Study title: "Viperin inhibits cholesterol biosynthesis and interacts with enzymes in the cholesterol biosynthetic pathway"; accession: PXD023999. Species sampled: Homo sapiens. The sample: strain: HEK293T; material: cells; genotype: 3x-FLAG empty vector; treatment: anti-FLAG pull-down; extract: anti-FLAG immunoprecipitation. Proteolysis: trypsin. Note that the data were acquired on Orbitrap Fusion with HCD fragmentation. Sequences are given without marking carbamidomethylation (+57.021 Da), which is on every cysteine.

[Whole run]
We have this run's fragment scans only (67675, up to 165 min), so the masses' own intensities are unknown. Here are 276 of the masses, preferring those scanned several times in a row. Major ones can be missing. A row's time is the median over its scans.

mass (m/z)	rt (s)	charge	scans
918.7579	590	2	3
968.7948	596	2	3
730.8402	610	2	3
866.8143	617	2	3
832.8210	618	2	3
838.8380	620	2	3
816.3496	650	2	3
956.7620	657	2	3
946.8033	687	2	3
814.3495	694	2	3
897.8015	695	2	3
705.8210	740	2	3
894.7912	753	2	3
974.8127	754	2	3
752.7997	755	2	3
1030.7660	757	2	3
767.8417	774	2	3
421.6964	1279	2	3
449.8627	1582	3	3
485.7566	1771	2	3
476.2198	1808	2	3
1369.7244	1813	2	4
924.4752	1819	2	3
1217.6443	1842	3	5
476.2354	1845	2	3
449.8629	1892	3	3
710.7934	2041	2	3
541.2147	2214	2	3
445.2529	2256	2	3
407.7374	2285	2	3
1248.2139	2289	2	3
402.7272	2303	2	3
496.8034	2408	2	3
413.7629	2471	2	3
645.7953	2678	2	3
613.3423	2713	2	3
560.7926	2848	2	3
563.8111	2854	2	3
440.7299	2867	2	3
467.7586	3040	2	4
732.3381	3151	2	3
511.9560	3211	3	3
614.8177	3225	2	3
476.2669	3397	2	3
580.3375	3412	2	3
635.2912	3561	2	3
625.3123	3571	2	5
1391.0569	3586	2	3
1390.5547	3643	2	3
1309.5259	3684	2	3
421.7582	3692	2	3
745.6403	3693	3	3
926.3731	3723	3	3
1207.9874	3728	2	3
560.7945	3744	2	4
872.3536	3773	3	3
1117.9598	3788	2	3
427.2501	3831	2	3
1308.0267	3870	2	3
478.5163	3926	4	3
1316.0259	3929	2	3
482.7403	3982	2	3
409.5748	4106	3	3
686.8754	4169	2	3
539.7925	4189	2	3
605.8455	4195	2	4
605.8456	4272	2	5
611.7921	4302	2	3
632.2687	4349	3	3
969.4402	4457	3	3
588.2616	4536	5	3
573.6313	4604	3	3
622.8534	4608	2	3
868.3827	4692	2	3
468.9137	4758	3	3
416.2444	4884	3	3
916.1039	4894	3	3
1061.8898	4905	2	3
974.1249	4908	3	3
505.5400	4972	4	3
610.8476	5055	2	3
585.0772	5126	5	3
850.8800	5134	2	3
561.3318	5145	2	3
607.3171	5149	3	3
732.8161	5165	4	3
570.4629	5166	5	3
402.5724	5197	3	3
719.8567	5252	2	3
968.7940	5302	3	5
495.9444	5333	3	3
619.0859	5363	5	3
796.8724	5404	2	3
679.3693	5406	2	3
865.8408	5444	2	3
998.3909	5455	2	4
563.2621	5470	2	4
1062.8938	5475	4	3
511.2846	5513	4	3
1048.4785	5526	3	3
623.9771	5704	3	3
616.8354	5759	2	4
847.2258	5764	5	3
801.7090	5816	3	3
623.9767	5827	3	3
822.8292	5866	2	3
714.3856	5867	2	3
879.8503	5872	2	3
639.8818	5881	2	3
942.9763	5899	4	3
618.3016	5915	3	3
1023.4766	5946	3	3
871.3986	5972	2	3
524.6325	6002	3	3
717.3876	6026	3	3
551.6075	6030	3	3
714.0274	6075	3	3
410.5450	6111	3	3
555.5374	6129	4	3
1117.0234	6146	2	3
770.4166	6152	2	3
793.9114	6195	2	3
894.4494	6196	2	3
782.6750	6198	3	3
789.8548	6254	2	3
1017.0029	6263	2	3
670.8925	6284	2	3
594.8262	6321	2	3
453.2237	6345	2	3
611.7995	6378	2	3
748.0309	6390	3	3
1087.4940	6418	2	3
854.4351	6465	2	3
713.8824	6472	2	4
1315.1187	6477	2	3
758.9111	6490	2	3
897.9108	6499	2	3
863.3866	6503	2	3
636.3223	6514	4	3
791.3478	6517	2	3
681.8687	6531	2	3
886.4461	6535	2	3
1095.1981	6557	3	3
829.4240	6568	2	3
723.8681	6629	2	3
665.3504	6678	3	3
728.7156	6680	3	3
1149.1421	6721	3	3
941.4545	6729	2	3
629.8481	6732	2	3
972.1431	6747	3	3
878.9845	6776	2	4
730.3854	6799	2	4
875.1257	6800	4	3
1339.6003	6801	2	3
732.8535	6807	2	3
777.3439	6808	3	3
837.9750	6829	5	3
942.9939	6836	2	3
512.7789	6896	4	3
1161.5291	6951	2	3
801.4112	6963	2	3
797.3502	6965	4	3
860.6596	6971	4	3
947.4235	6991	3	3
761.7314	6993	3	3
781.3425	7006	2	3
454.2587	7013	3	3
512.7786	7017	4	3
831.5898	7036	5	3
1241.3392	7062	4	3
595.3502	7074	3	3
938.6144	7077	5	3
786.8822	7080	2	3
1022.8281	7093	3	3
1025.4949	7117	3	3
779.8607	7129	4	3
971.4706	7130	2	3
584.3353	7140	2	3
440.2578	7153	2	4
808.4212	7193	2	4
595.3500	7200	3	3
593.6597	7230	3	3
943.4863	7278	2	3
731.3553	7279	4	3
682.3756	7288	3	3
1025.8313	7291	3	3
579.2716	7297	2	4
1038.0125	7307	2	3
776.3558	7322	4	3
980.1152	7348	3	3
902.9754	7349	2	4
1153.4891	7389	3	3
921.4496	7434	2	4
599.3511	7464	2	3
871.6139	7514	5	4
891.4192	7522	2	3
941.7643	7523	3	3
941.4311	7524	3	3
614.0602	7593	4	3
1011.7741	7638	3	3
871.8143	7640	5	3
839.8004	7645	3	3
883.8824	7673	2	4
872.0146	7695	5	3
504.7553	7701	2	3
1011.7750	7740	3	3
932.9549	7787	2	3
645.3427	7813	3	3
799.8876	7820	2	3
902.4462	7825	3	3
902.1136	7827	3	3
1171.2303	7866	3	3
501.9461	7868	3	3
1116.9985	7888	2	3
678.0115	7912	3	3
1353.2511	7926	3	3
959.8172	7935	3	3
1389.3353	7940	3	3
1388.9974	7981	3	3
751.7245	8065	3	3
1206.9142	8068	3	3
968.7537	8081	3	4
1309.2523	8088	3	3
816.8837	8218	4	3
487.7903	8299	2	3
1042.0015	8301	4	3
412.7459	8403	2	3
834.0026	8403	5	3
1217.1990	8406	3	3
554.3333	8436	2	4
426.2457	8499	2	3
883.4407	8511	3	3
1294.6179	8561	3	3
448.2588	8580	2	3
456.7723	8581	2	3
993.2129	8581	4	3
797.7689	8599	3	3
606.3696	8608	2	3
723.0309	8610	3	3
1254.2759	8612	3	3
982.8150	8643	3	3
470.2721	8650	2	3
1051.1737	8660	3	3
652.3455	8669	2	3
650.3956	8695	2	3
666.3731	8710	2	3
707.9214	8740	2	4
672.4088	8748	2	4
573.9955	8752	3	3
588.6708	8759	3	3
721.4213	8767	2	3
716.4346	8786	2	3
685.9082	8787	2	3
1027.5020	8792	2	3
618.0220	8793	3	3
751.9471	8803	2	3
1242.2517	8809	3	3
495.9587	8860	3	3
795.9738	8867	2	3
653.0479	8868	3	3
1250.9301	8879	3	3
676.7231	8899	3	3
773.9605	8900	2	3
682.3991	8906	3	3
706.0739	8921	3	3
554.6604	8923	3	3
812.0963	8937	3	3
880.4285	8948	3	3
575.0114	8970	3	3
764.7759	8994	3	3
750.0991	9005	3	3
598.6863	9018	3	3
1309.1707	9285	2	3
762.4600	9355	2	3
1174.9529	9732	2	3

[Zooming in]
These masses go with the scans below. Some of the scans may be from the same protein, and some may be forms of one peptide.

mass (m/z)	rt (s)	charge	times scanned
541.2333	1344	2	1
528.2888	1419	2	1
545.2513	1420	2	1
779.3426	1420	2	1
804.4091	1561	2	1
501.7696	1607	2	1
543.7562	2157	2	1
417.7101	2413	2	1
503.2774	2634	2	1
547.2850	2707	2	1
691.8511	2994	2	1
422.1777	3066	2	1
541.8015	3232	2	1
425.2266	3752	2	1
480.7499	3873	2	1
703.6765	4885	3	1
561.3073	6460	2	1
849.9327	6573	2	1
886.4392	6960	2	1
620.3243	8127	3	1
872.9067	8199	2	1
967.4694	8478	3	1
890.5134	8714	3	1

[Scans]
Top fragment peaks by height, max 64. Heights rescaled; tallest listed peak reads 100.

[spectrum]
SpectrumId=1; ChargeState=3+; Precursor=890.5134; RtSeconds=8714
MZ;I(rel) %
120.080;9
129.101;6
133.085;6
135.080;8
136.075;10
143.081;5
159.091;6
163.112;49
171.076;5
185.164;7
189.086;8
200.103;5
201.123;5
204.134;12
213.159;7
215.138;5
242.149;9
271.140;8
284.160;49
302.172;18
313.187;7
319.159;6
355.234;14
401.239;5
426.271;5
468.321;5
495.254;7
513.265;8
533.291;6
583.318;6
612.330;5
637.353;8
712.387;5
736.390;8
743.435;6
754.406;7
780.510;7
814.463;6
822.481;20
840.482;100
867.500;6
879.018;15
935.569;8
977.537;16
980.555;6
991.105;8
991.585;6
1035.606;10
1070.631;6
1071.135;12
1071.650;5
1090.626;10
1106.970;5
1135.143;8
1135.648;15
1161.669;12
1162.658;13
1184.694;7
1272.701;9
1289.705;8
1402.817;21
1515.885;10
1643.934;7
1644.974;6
Plausible peptides:
1) STIVEAAQLLQILQALHPPLTIDGK [99%]
Source protein: RNA-binding protein 10 (RBM10, P98175)
Identified fragments:
| m/z | ion |
|---|---|
| 840.482 | y8 |
| 284.160 | b3-18 |
| 1402.817 | y13 |
| 822.481 | y15^2 |
| 302.172 | b3 |
| 977.537 | y9 |
| 879.018 | y16^2 |
| 1135.648 | y21^2 13C |
| 355.234 | internal QLL |
| 204.134 | y2 |
| 1161.669 | y11 |
| 1071.135 | y20^2 13C |
| 1515.885 | y14 |
| 1090.626 | y10 |
| 242.149 | internal QL |
| 1272.701 | y12-17 |
| 935.569 | y17^2 |
| 271.140 | internal AAQ |
| 1135.143 | y21^2 |
| 189.086 | b2 |
| 1289.705 | y12 |
| 637.353 | internal PPLTID |
| 1184.694 | y22^2 |
| 1643.934 | y15 |
| 313.187 | internal AQL |
| 185.164 | internal IV-28 |
| 213.159 | internal IV |
| 129.101 | y1-18 |
| 319.159 | y3 |
| 743.435 | y7 |
| 533.291 | y5 |
| 1070.631 | y20^2 |
| 583.318 | b6-18 |
| 200.103 | internal AQ |
| 401.239 | b4 |
| 143.081 | internal AA |
| 468.321 | internal LLQI |
| 171.076 | b2-18 |
| 215.138 | internal TI |
| 426.271 | internal AQLL |

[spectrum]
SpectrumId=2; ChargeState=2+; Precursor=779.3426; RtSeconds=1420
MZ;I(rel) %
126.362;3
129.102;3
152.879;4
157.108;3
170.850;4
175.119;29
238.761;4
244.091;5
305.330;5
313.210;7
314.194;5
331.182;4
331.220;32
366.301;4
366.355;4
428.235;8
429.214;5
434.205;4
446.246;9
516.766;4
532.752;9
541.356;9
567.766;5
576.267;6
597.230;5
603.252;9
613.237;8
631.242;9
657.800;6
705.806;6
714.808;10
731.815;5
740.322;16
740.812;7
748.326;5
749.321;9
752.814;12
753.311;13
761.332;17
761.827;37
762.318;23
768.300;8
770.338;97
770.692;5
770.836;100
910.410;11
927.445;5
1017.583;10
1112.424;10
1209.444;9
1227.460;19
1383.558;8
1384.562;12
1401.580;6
Plausible peptides:
1) ENYSHHTQDDRR [99%]
Source protein: TATA-binding protein-associated factor 2N (TAF15, Q92804)
Identified fragments:
| m/z | ion |
|---|---|
| 770.836 | precursor-17^2 |
| 770.338 | precursor-18^2 |
| 331.220 | y2 |
| 175.119 | y1 |
| 1227.460 | b10 |
| 1384.562 | b11 13C |
| 910.410 | y7-17 |
| 1112.424 | b9 |
| 714.808 | y11^2 |
| 446.246 | y3 |
| 631.242 | b5 |
| 1209.444 | b10-18 |
| 603.252 | a5 |
| 532.752 | y8^2 |
| 613.237 | b5-18 |
| 428.235 | y3-18 |
| 1383.558 | b11 |
| 768.300 | b6 |
| 313.210 | y2-18 |
| 657.800 | y10^2 |
| 576.267 | y9^2 |
| 705.806 | y11-18^2 |
| 567.766 | y9-17^2 |
| 927.445 | y7 |
| 429.214 | y3-17 |
| 314.194 | y2-17 |
| 244.091 | b2 |
| 157.108 | y1-18 |

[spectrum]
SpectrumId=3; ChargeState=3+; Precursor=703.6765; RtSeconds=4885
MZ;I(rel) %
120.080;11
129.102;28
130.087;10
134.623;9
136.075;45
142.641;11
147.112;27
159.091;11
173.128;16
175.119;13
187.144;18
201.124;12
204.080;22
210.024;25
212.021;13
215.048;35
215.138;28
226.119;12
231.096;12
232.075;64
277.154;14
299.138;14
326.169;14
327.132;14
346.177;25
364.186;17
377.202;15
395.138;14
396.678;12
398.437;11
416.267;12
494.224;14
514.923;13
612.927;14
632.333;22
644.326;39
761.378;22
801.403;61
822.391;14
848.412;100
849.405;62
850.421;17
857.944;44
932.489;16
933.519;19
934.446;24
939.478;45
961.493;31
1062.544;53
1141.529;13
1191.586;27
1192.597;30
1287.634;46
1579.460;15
Plausible peptides:
1) ACYLSINPQKDEALETEK [90%]
Source protein: Beta-centractin (ACTR1B, P42025)
Identified fragments:
| m/z | ion |
|---|---|
| 232.075 | b2 |
| 801.403 | y14^2 |
| 1062.544 | y9 |
| 1287.634 | y11 |
| 136.075 | imm. Y |
| 939.478 | y16^2 |
| 857.944 | y15^2 |
| 644.326 | y11^2 |
| 129.102 | y1-18 |
| 147.112 | y1 |
| 346.177 | internal YLS-18 |
| 934.446 | y8 |
| 204.080 | a2 |
| 364.186 | internal YLS |
| 377.202 | y3 |
| 395.138 | b3 |
| 822.391 | b7 |
| 130.087 | y1-17 |

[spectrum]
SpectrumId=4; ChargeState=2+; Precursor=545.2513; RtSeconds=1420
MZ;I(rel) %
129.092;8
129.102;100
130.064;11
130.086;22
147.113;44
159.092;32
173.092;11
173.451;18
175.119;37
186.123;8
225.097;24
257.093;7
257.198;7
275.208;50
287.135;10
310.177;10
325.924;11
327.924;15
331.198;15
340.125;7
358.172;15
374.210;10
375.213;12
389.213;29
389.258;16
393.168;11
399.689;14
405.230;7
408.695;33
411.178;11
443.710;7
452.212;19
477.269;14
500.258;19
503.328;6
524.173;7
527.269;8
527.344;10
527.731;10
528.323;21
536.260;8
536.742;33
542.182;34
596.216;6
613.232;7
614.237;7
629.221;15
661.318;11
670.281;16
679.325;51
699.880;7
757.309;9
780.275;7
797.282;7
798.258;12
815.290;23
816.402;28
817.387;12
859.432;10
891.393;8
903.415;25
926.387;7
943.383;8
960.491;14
Plausible peptides:
1) WSHSDSDKK [99%]
Source protein: Corepressor interacting with RBPJ 1 (CIR1, Q86X95)
Identified fragments:
| m/z | ion |
|---|---|
| 129.102 | y1-18 |
| 679.325 | y6 |
| 275.208 | y2 |
| 147.113 | y1 |
| 536.742 | precursor-17^2 |
| 408.695 | y7^2 |
| 159.092 | imm. W |
| 903.415 | y8 |
| 815.290 | b7 |
| 130.086 | y1-17 |
| 452.212 | y8^2 |
| 399.689 | y7-18^2 |
| 477.269 | y4 |
| 393.168 | b3-18 |
| 411.178 | b3 |
| 661.318 | y6-18 |
| 943.383 | b8 |
| 797.282 | b7-18 |
| 613.232 | b5 |
| 340.125 | internal HSD |
| 257.198 | y2-18 |

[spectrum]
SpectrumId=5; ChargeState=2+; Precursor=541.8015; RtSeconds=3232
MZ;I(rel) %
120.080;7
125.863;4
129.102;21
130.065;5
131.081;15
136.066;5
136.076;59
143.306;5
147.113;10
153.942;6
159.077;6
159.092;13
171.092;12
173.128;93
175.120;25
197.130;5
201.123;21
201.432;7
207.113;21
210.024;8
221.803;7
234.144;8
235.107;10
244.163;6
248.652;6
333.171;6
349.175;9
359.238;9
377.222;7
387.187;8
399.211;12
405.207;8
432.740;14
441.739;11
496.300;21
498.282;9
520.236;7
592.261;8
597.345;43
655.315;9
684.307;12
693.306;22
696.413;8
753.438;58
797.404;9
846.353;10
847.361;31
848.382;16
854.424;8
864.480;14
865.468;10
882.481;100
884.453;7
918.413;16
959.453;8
Plausible peptides:
1) SIEGVTHALR [99%]
Source protein: Bifunctional glutamate/proline--tRNA ligase (EPRS1, P07814)
Identified fragments:
| m/z | ion |
|---|---|
| 882.481 | y8 |
| 173.128 | a2 |
| 753.438 | y7 |
| 597.345 | y5 |
| 175.120 | y1 |
| 201.123 | b2 |
| 496.300 | y4 |
| 432.740 | y8-18^2 |
| 864.480 | y8-18 |
| 441.739 | y8^2 |
| 359.238 | y3 |
| 498.282 | y9^2 |
| 696.413 | y6 |
| 387.187 | b4 |
| 377.222 | y7^2 |

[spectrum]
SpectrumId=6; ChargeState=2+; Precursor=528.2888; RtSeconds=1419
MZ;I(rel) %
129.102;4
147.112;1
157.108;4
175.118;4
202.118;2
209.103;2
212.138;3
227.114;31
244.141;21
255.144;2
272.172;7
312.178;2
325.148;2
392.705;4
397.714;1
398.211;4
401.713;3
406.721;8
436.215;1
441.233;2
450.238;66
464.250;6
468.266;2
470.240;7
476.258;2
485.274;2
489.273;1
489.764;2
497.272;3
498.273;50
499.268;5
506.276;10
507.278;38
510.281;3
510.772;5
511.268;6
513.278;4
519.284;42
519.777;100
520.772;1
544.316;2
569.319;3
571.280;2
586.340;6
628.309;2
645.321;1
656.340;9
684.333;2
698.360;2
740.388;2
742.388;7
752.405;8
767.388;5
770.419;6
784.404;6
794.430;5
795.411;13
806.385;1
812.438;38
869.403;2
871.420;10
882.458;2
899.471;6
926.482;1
Plausible peptides:
1) SRPETGRPR [99%]
Source protein: Small ribosomal subunit protein eS10 (RPS10, P46783) (or a close relative)
Identified fragments:
| m/z | ion |
|---|---|
| 519.777 | precursor-17^2 |
| 519.284 | precursor-18^2 |
| 812.438 | y7 |
| 227.114 | b2-17 |
| 244.141 | b2 |
| 795.411 | y7-17 |
| 406.721 | y7^2 |
| 470.240 | b4 |
| 272.172 | y2 |
| 586.340 | y5 |
| 784.404 | b7 |
| 794.430 | y7-18 |
| 767.388 | b7-17 |
| 175.118 | y1 |
| 392.705 | b7^2 |
| 398.211 | y7-17^2 |
| 157.108 | y1-18 |
| 569.319 | y5-17 |
| 476.258 | y8-17^2 |
| 698.360 | y6-17 |
| 441.233 | b8^2 |
| 571.280 | b5 |
| 255.144 | y2-17 |
| 468.266 | y4-17 |
| 628.309 | b6 |
| 397.714 | y7-18^2 |

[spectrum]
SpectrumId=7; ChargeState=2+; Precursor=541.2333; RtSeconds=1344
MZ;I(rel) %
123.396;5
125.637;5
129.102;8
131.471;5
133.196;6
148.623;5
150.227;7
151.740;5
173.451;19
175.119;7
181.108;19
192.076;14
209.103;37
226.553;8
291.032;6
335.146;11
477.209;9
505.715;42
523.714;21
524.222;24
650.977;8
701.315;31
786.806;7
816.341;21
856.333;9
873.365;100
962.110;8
Plausible peptides:
1) AHGDTQHCR [99%]
Source protein: Spliceosome associated factor 3, U4/U6 recycling protein (SART3, Q15020)
Identified fragments:
| m/z | ion |
|---|---|
| 873.365 | y7 |
| 505.715 | y8^2 |
| 209.103 | b2 |
| 701.315 | y5 |
| 816.341 | y6 |
| 181.108 | a2 |
| 335.146 | y2 |
| 856.333 | y7-17 |
| 175.119 | y1 |

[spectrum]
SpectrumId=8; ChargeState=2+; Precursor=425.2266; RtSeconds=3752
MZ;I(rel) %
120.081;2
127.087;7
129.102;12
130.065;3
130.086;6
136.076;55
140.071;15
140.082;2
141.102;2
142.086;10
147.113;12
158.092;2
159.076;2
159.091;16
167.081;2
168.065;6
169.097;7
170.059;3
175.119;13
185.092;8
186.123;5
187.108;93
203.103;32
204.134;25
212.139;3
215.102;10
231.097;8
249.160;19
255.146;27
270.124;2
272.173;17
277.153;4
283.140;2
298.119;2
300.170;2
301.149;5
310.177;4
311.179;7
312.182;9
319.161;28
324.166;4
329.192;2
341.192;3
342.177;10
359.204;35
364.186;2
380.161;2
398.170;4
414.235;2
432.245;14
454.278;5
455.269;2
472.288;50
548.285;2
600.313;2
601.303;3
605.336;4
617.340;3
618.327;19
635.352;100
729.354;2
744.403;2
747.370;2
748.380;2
Plausible peptides:
1) DVYLSPR [99%]
Source protein: RNA-binding motif protein, X chromosome (RBMX, P38159) (or a close relative)
Identified fragments:
| m/z | ion |
|---|---|
| 635.352 | y5 |
| 187.108 | a2 |
| 136.076 | imm. Y |
| 472.288 | y4 |
| 359.204 | y3 |
| 255.146 | y2-17 |
| 249.160 | internal YL-28 |
| 618.327 | y5-17 |
| 272.173 | y2 |
| 175.119 | y1 |
| 342.177 | y3-17 |
| 215.102 | b2 |
| 185.092 | internal SP |
| 454.278 | y4-18 |
| 277.153 | internal YL |
| 617.340 | y5-18 |
| 341.192 | y3-18 |
| 158.092 | y1-17 |
| 167.081 | internal SP-18 |
| 364.186 | internal YLS |

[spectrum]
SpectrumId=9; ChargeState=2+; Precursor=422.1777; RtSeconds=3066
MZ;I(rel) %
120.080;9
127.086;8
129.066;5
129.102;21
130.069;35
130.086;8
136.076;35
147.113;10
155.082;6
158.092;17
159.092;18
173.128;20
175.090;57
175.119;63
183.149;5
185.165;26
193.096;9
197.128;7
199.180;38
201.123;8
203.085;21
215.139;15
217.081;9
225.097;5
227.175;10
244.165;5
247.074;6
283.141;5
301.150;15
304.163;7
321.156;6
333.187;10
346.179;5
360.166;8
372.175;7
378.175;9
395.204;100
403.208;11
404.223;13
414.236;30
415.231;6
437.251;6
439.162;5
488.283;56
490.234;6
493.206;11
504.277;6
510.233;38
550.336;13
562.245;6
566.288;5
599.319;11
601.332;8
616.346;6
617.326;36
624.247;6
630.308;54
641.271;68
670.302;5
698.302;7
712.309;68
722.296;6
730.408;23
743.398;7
Plausible peptides:
1) MAMDGYR [99%]
Source protein: General transcription factor 3C polypeptide 3 (GTF3C3, Q9Y5Q9)
Identified fragments:
| m/z | ion |
|---|---|
| 395.204 | y3 |
| 712.309 | y6 |
| 641.271 | y5 |
| 175.119 | y1 |
| 175.090 | a2 |
| 510.233 | y4 |
| 136.076 | imm. Y |
| 203.085 | b2 |
| 158.092 | y1-17 |
| 493.206 | y4-17 |
| 378.175 | y3-17 |
| 321.156 | y2-17 |
| 624.247 | y5-17 |
| 247.074 | internal MD |

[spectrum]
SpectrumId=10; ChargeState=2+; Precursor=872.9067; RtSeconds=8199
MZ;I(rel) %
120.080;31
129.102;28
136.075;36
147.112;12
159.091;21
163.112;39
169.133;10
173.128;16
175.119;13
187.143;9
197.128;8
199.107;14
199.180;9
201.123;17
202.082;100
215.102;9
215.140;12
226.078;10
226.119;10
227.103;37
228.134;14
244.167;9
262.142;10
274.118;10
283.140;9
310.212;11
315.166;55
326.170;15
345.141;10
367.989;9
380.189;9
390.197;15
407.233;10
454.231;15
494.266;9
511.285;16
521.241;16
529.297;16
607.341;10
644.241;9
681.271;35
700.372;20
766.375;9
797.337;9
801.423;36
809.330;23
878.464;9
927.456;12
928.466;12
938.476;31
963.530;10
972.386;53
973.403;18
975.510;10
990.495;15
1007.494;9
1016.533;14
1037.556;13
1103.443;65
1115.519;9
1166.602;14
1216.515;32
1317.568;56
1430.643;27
Plausible peptides:
1) SNILTLMYQCMQDK [99%]
Source protein: Transportin-1 (TNPO1, Q92973)
Identified fragments:
| m/z | ion |
|---|---|
| 202.082 | b2 |
| 1103.443 | y8 |
| 1317.568 | y10 |
| 315.166 | b3 |
| 972.386 | y7 |
| 136.075 | imm. Y |
| 681.271 | y5 |
| 1216.515 | y9 |
| 129.102 | y1-18 |
| 1430.643 | y11 |
| 809.330 | y6 |
| 521.241 | y4 |
| 529.297 | b5 |
| 511.285 | b5-18 |
| 390.197 | y3 |
| 228.134 | internal NI |
| 215.140 | internal LT |
| 147.112 | y1 |
| 262.142 | y2 |
| 187.143 | internal LT-28 |
| 197.128 | internal LT-18 |

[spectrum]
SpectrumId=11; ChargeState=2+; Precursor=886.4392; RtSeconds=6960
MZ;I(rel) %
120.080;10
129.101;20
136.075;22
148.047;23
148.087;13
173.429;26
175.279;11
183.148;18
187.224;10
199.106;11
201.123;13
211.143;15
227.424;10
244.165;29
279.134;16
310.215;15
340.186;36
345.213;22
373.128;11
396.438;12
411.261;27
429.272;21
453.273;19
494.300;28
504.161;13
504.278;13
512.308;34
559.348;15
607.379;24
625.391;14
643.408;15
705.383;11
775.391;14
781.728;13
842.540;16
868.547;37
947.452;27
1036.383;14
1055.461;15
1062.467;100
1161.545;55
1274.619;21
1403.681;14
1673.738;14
Plausible peptides:
1) GTPLELVN(+0.98)GDGVDSEIR [90%]
Source protein: Isoform 2 of Phosphatidylinositol 4-kinase beta (PI4KB, Q9UBF8-2) (or a close relative)
Identified fragments:
| m/z | ion |
|---|---|
| 1062.467 | y10 |
| 1161.545 | y11 |
| 340.186 | internal PLE |
| 947.452 | y9 |
| 1274.619 | y12 |
| 453.273 | internal PLEL |
| 1403.681 | y13 |
| 775.391 | y7 |
| 504.278 | y4 |

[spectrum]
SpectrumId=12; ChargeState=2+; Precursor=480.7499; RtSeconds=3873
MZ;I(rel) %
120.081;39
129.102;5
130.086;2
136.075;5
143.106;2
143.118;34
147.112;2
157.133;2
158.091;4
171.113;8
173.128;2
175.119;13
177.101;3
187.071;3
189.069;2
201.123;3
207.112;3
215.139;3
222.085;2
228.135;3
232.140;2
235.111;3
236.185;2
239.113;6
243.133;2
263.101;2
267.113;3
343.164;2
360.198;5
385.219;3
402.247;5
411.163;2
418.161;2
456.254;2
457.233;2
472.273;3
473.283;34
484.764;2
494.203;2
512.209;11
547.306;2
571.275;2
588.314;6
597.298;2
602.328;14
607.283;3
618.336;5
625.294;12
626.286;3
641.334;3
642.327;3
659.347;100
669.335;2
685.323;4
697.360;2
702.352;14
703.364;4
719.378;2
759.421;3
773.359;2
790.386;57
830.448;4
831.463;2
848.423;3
Plausible peptides:
1) GLMGEANIR [99%]
Source protein: General transcription factor 3C polypeptide 3 (GTF3C3, Q9Y5Q9)
Identified fragments:
| m/z | ion |
|---|---|
| 659.347 | y6 |
| 790.386 | y7 |
| 143.118 | a2 |
| 473.283 | y4 |
| 602.328 | y5 |
| 175.119 | y1 |
| 171.113 | b2 |
| 402.247 | y3 |
| 158.091 | y1-17 |
| 642.327 | y6-17 |
| 641.334 | y6-18 |
| 385.219 | y3-17 |
| 187.071 | internal GE |
| 228.135 | internal NI |
| 773.359 | y7-17 |
| 189.069 | internal MG |
| 456.254 | y4-17 |

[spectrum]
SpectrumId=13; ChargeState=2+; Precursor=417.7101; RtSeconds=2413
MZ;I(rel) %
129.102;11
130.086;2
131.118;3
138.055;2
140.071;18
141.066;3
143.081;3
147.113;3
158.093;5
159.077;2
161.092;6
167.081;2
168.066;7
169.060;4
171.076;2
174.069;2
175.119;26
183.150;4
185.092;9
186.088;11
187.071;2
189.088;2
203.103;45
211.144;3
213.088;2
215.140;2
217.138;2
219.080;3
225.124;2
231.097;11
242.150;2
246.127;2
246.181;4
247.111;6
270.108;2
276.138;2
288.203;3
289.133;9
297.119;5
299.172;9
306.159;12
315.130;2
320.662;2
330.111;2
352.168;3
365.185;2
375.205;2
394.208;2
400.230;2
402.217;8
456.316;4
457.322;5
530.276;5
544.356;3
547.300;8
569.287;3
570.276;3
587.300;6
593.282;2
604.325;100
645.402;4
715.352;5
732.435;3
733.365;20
Plausible peptides:
1) TEGQLMR [99%]
Source protein: Angiomotin (AMOT, Q4VCS5)
Identified fragments:
| m/z | ion |
|---|---|
| 604.325 | y5 |
| 203.103 | a2 |
| 175.119 | y1 |
| 733.365 | y6 |
| 306.159 | y2 |
| 186.088 | internal GQ |
| 231.097 | b2 |
| 299.172 | internal GQL |
| 289.133 | y2-17 |
| 547.300 | y4 |
| 402.217 | y3-17 |
| 587.300 | y5-17 |
| 715.352 | y6-18 |
| 297.119 | internal EGQ-18 |
| 158.093 | y1-17 |
| 530.276 | y4-17 |
| 169.060 | internal EG-18 |
| 315.130 | internal EGQ |
| 159.077 | internal EG-28 |
| 213.088 | b2-18 |
| 270.108 | b3-18 |
| 242.150 | internal QL |
| 187.071 | internal EG |

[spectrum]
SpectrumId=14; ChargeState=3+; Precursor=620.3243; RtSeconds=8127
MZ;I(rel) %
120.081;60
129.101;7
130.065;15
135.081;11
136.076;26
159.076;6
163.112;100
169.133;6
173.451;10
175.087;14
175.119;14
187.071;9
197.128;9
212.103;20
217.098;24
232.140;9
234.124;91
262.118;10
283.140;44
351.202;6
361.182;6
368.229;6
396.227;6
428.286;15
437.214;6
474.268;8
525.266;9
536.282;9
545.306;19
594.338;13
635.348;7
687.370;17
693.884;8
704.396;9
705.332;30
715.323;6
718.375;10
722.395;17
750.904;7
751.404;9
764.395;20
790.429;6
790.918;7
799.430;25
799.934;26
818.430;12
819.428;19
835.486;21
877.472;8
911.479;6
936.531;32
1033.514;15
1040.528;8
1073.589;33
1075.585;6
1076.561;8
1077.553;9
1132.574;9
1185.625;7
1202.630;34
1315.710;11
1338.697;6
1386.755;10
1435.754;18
Plausible peptides:
1) DLAHVVEIYDFEPALK [99%]
Source protein: R3H and coiled-coil domain-containing protein 1 (R3HCC1, Q9Y3T6)
Identified fragments:
| m/z | ion |
|---|---|
| 120.081 | imm. F |
| 136.076 | imm. Y |
| 764.395 | b7 |
| 819.428 | y7 |
| 687.370 | y6-17 |
| 428.286 | y4 |
| 1077.553 | y9-18 |
| 704.396 | y6 |
| 536.282 | b5 |
| 1040.528 | b9 |
| 877.472 | b8 |
| 635.348 | b6 |
| 129.101 | y1-18 |
| 437.214 | b4 |

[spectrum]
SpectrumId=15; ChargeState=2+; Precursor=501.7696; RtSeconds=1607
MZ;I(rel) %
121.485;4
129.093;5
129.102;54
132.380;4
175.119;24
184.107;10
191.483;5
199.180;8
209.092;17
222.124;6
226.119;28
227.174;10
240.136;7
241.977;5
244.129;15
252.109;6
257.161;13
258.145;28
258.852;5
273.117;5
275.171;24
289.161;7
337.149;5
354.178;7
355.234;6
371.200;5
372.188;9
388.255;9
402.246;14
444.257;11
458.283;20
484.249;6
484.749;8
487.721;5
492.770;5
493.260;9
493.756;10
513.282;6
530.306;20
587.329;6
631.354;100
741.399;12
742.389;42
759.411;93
Plausible peptides:
1) DKQTQLNR [99%]
Source protein: RNA-binding protein 10 (RBM10, P98175)
Identified fragments:
| m/z | ion |
|---|---|
| 631.354 | y5 |
| 759.411 | y6 |
| 742.389 | y6-17 |
| 226.119 | b2-18 |
| 175.119 | y1 |
| 530.306 | y4 |
| 244.129 | b2 |
| 402.246 | y3 |
| 257.161 | internal KQ |
| 741.399 | y6-18 |
| 444.257 | y7^2 |
| 372.188 | b3 |
| 493.260 | precursor-17^2 |
| 289.161 | y2 |
| 354.178 | b3-18 |
| 513.282 | y4-17 |
| 492.770 | precursor-18^2 |
| 371.200 | y6-18^2 |

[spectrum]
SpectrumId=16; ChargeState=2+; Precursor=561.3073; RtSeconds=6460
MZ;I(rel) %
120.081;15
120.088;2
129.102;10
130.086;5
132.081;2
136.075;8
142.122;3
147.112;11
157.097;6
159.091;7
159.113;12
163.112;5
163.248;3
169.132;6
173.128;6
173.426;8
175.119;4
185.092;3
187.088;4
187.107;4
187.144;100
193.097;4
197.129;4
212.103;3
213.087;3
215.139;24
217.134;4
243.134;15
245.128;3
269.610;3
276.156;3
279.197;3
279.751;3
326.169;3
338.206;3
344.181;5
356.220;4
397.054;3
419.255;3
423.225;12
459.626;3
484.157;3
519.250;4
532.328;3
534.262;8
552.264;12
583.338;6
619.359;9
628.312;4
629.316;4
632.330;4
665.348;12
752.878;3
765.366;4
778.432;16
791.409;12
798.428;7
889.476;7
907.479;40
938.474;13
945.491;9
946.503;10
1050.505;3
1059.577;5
Plausible peptides:
1) TIELIEFEK [99%]
Source protein: DNA-directed RNA polymerase III subunit RPC2 (POLR3B, Q9NW08)
Identified fragments:
| m/z | ion |
|---|---|
| 187.144 | a2 |
| 907.479 | y7 |
| 215.139 | b2 |
| 778.432 | y6 |
| 120.081 | imm. F |
| 243.134 | internal IE |
| 552.264 | y4 |
| 423.225 | y3 |
| 665.348 | y5 |
| 147.112 | y1 |
| 129.102 | y1-18 |
| 534.262 | y4-18 |
| 889.476 | y7-18 |
| 344.181 | b3 |
| 130.086 | y1-17 |
| 197.129 | b2-18 |
| 356.220 | internal IEL |
| 276.156 | y2 |
| 326.169 | b3-18 |
| 338.206 | internal IEL-18 |

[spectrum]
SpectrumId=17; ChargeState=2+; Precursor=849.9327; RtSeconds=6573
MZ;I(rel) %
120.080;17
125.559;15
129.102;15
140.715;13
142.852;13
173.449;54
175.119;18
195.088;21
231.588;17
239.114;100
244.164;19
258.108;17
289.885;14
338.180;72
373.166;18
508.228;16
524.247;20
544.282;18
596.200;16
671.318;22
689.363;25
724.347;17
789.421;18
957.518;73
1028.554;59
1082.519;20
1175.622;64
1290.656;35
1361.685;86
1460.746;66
Plausible peptides:
1) THVADFAPEVAWVTR [99%]
Source protein: Bifunctional glutamate/proline--tRNA ligase (EPRS1, P07814)
Identified fragments:
| m/z | ion |
|---|---|
| 239.114 | b2 |
| 1361.685 | y12 |
| 957.518 | y8 |
| 338.180 | b3 |
| 1460.746 | y13 |
| 1175.622 | y10 |
| 1028.554 | y9 |
| 1290.656 | y11 |
| 671.318 | b6 |
| 524.247 | b5 |
| 175.119 | y1 |
| 544.282 | y4-17 |
| 120.080 | imm. F |
| 724.347 | b7-18 |

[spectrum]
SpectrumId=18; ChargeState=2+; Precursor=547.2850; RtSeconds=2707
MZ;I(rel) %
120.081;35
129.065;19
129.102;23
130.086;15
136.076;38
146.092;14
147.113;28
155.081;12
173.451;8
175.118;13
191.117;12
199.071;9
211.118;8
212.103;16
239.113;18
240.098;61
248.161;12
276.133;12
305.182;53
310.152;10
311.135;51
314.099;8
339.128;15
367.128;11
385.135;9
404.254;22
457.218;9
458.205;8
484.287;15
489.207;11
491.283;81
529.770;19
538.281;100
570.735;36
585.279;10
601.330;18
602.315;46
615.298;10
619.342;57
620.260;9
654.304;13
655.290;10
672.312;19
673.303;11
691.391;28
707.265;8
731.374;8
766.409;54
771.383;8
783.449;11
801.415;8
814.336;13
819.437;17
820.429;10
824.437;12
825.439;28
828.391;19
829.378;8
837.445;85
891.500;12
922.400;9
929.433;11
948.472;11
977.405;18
Plausible peptides:
1) QQAFQSVGTK [99%]
Source protein: Bifunctional glutamate/proline--tRNA ligase (EPRS1, P07814)
Identified fragments:
| m/z | ion |
|---|---|
| 538.281 | precursor-18^2 |
| 837.445 | y8 |
| 491.283 | y5 |
| 240.098 | b2-17 |
| 619.342 | y6 |
| 766.409 | y7 |
| 305.182 | y3 |
| 311.135 | b3-17 |
| 602.315 | y6-17 |
| 120.081 | imm. F |
| 147.113 | y1 |
| 129.102 | y1-18 |
| 404.254 | y4 |
| 672.312 | b6-18 |
| 601.330 | y6-18 |
| 239.113 | b2-18 |
| 819.437 | y8-18 |
| 130.086 | y1-17 |
| 276.133 | internal FQ |
| 248.161 | y2 |
| 948.472 | y9-17 |
| 585.279 | b5-18 |
| 310.152 | b3-18 |
| 457.218 | b4-18 |
| 829.378 | b8-17 |
| 458.205 | b4-17 |
| 771.383 | b7-18 |

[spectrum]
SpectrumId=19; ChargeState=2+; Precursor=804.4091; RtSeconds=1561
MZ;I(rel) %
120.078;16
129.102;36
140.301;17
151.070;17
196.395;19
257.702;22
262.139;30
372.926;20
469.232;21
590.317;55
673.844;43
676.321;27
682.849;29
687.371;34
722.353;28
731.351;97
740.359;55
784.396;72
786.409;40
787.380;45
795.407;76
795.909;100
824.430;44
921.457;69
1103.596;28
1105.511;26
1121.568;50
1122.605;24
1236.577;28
Plausible peptides:
1) KDKDSIHGHSQLDK [99%]
Source protein: OTU domain-containing protein 4 (OTUD4, Q01804)
Identified fragments:
| m/z | ion |
|---|---|
| 795.909 | precursor-17^2 |
| 731.351 | b13^2 |
| 795.407 | precursor-18^2 |
| 784.396 | y7 |
| 921.457 | y8 |
| 590.317 | y5 |
| 740.359 | y13^2 |
| 1121.568 | y10 |
| 824.430 | b7 |
| 673.844 | b12^2 |
| 129.102 | y1-18 |
| 687.371 | b6 |
| 262.139 | y2 |
| 682.849 | y12^2 |
| 1236.577 | y11 |
| 722.353 | b13-18^2 |
| 469.232 | b4-18 |

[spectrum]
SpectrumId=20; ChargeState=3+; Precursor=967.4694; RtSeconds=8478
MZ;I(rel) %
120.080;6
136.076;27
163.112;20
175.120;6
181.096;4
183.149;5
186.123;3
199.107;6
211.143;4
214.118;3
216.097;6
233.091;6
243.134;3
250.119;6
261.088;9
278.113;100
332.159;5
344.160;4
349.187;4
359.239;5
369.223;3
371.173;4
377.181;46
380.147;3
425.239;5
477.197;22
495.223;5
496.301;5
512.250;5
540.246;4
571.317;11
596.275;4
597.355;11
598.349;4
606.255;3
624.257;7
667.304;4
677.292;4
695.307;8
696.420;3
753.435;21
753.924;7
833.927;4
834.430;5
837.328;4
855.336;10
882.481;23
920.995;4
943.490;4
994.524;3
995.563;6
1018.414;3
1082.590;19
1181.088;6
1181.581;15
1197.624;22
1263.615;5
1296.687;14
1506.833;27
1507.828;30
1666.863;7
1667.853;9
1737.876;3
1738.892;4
Compared with scan 5, this peptide measures about 1817.80 Da heavier. Recurring here: scan 5's y1, y3, y4, y5, y6, y7 and y8.
Plausible peptides:
1) YNVYPTYDFACPIVDSIEGVTHALR [99%]
Source protein: Bifunctional glutamate/proline--tRNA ligase (EPRS1, P07814)
Identified fragments:
| m/z | ion |
|---|---|
| 278.113 | b2 |
| 377.181 | b3 |
| 1507.828 | y14 13C |
| 136.076 | imm. Y |
| 1506.833 | y14 |
| 882.481 | y8 |
| 1197.624 | y11 |
| 477.197 | internal PTYD |
| 753.435 | y7 |
| 1082.590 | y10 |
| 1181.581 | y21^2 13C |
| 1296.687 | y12 |
| 597.355 | y5 |
| 261.088 | b2-17 |
| 1667.853 | y15 13C |
| 695.307 | internal PTYDFA |
| 1666.863 | y15 |
| 753.924 | y14^2 |
| 175.120 | y1 |
| 250.119 | a2 |
| 1181.088 | y21^2 |
| 199.107 | internal PT |
| 995.563 | y9 |
| 120.080 | imm. F |
| 512.250 | a4 |
| 496.301 | y4 |
| 359.239 | y3 |
| 425.239 | internal PIVD |
| 834.430 | y15^2 13C |
| 183.149 | internal PI-28 |
| 349.187 | a3 |
| 1738.892 | y16 13C |
| 540.246 | b4 |
| 371.173 | internal CPI |
| 833.927 | y15^2 |
| 181.096 | internal PT-18 |
| 211.143 | internal PI |
| 380.147 | internal TYD |
| 243.134 | internal IE |
| 214.118 | internal NV |
| 1737.876 | y16 |
| 696.420 | y6 |
| 186.123 | internal NV-28 |

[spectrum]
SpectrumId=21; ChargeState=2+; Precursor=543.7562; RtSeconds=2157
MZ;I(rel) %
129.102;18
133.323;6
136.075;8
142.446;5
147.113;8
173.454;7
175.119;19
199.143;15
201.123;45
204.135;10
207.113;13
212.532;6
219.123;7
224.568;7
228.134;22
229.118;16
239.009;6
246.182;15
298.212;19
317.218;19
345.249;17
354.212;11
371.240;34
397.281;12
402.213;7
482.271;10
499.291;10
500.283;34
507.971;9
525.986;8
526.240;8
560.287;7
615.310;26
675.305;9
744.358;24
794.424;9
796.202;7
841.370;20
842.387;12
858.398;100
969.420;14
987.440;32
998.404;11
Plausible peptides:
1) VENEDEPVR [99%]
Source protein: Isoform 2 of Phosphatidylinositol 4-kinase beta (PI4KB, Q9UBF8-2)
Identified fragments:
| m/z | ion |
|---|---|
| 858.398 | y7 |
| 201.123 | a2 |
| 500.283 | y4 |
| 371.240 | y3 |
| 987.440 | y8 |
| 615.310 | y5 |
| 744.358 | y6 |
| 841.370 | y7-17 |
| 175.119 | y1 |
| 229.118 | b2 |
| 969.420 | y8-18 |
| 354.212 | y3-17 |
| 482.271 | y4-18 |

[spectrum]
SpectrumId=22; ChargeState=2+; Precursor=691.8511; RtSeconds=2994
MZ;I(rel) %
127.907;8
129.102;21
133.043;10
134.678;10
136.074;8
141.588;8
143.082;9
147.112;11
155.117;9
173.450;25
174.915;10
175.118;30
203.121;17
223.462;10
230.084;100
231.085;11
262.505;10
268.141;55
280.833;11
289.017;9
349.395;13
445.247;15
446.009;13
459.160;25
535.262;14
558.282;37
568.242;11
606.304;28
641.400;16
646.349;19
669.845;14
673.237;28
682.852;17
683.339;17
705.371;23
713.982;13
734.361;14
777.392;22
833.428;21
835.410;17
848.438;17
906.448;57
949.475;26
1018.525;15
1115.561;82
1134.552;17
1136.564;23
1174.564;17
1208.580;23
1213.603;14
Plausible peptides:
1) (-17.03)-QRPGQQVATCVR [99%]
Source protein: Cold shock domain-containing protein E1 (CSDE1, O75534)
Identified fragments:
| m/z | ion |
|---|---|
| 1115.561 | y10 |
| 268.141 | b2 |
| 558.282 | y10^2 |
| 175.118 | y1 |
| 606.304 | y5 |
| 949.475 | b9 |
| 705.371 | y6 |
| 1208.580 | b11 |
| 777.392 | b7 |
| 833.428 | y7 |
| 848.438 | b8 |
| 683.339 | precursor-17^2 |
| 682.852 | precursor-18^2 |
| 1018.525 | y9 |
| 535.262 | y4 |
| 133.043 | imm. C(cam) |

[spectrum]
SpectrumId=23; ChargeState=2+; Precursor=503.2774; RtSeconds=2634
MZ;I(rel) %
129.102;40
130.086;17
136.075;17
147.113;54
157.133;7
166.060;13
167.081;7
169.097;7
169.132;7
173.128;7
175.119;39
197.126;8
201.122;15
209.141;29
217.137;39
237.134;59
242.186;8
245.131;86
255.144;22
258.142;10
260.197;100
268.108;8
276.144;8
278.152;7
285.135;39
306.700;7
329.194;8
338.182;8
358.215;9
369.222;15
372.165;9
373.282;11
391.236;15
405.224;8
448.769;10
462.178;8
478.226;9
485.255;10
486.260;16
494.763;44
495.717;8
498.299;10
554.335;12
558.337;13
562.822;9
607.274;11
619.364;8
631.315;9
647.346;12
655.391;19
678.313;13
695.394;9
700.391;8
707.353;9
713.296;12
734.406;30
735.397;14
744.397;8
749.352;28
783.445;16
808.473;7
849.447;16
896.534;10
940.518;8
Plausible peptides:
1) RDVYLSPR [98%]
Source protein: RNA-binding motif protein, X chromosome (RBMX, P38159) (or a close relative)
Identified fragments:
| m/z | ion |
|---|---|
| 494.763 | precursor-17^2 |
| 175.119 | y1 |
| 734.406 | y6 |
| 255.144 | y2-17 |
| 136.075 | imm. Y |
| 849.447 | y7 |
| 647.346 | b5 |

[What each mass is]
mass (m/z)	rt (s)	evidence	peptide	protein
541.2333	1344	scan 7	AHGDTQHCR	SART3
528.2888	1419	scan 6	SRPETGRPR	RPS10 (or a close relative)
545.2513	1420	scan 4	WSHSDSDKK	CIR1
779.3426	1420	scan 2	ENYSHHTQDDRR	TAF15
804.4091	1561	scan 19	KDKDSIHGHSQLDK	OTUD4
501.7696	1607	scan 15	DKQTQLNR	RBM10
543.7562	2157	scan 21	VENEDEPVR	PI4KB
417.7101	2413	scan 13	TEGQLMR	AMOT
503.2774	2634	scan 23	RDVYLSPR	RBMX (or a close relative)
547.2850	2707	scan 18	QQAFQSVGTK	EPRS1
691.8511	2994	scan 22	(-17.03)-QRPGQQVATCVR	CSDE1
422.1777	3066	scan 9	MAMDGYR	GTF3C3
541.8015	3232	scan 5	SIEGVTHALR	EPRS1
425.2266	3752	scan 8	DVYLSPR	RBMX (or a close relative)
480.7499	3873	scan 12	GLMGEANIR	GTF3C3
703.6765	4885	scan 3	ACYLSINPQKDEALETEK	ACTR1B
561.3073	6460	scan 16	TIELIEFEK	POLR3B
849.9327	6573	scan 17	THVADFAPEVAWVTR	EPRS1
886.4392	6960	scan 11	GTPLELVN(+0.98)GDGVDSEIR	PI4KB (or a close relative)
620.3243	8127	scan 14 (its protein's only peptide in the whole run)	DLAHVVEIYDFEPALK	R3HCC1 (rests on one peptide)
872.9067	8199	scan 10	SNILTLMYQCMQDK	TNPO1
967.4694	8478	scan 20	YNVYPTYDFACPIVDSIEGVTHALR	EPRS1
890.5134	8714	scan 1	STIVEAAQLLQILQALHPPLTIDGK	RBM10

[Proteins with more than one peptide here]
- Scans 1 and 15: 2 peptides of RNA-binding protein 10 (RBM10, P98175). These scans cover residues 336-343 and 351-375 of its 930 residues.
- Scans 5, 17, 18 and 20: 4 peptides of Bifunctional glutamate/proline--tRNA ligase (EPRS1, P07814). These scans cover residues 157-166, 371-395 and 1092-1106 of its 1512 residues.
- Scans 8 and 23: 2 peptides of RNA-binding motif protein, X chromosome (RBMX, P38159). These scans cover residues 203-210 of its 391 residues. Each could also come from a close relative.
- Scans 9 and 12: 2 peptides of General transcription factor 3C polypeptide 3 (GTF3C3, Q9Y5Q9). These scans cover residues 151-159 and 269-275 of its 886 residues.
- Scans 11 and 21: 2 peptides of Isoform 2 of Phosphatidylinositol 4-kinase beta (PI4KB, Q9UBF8-2). These scans cover residues 72-88 and 298-306 of its 801 residues. 1 of the peptides could also come from a close relative.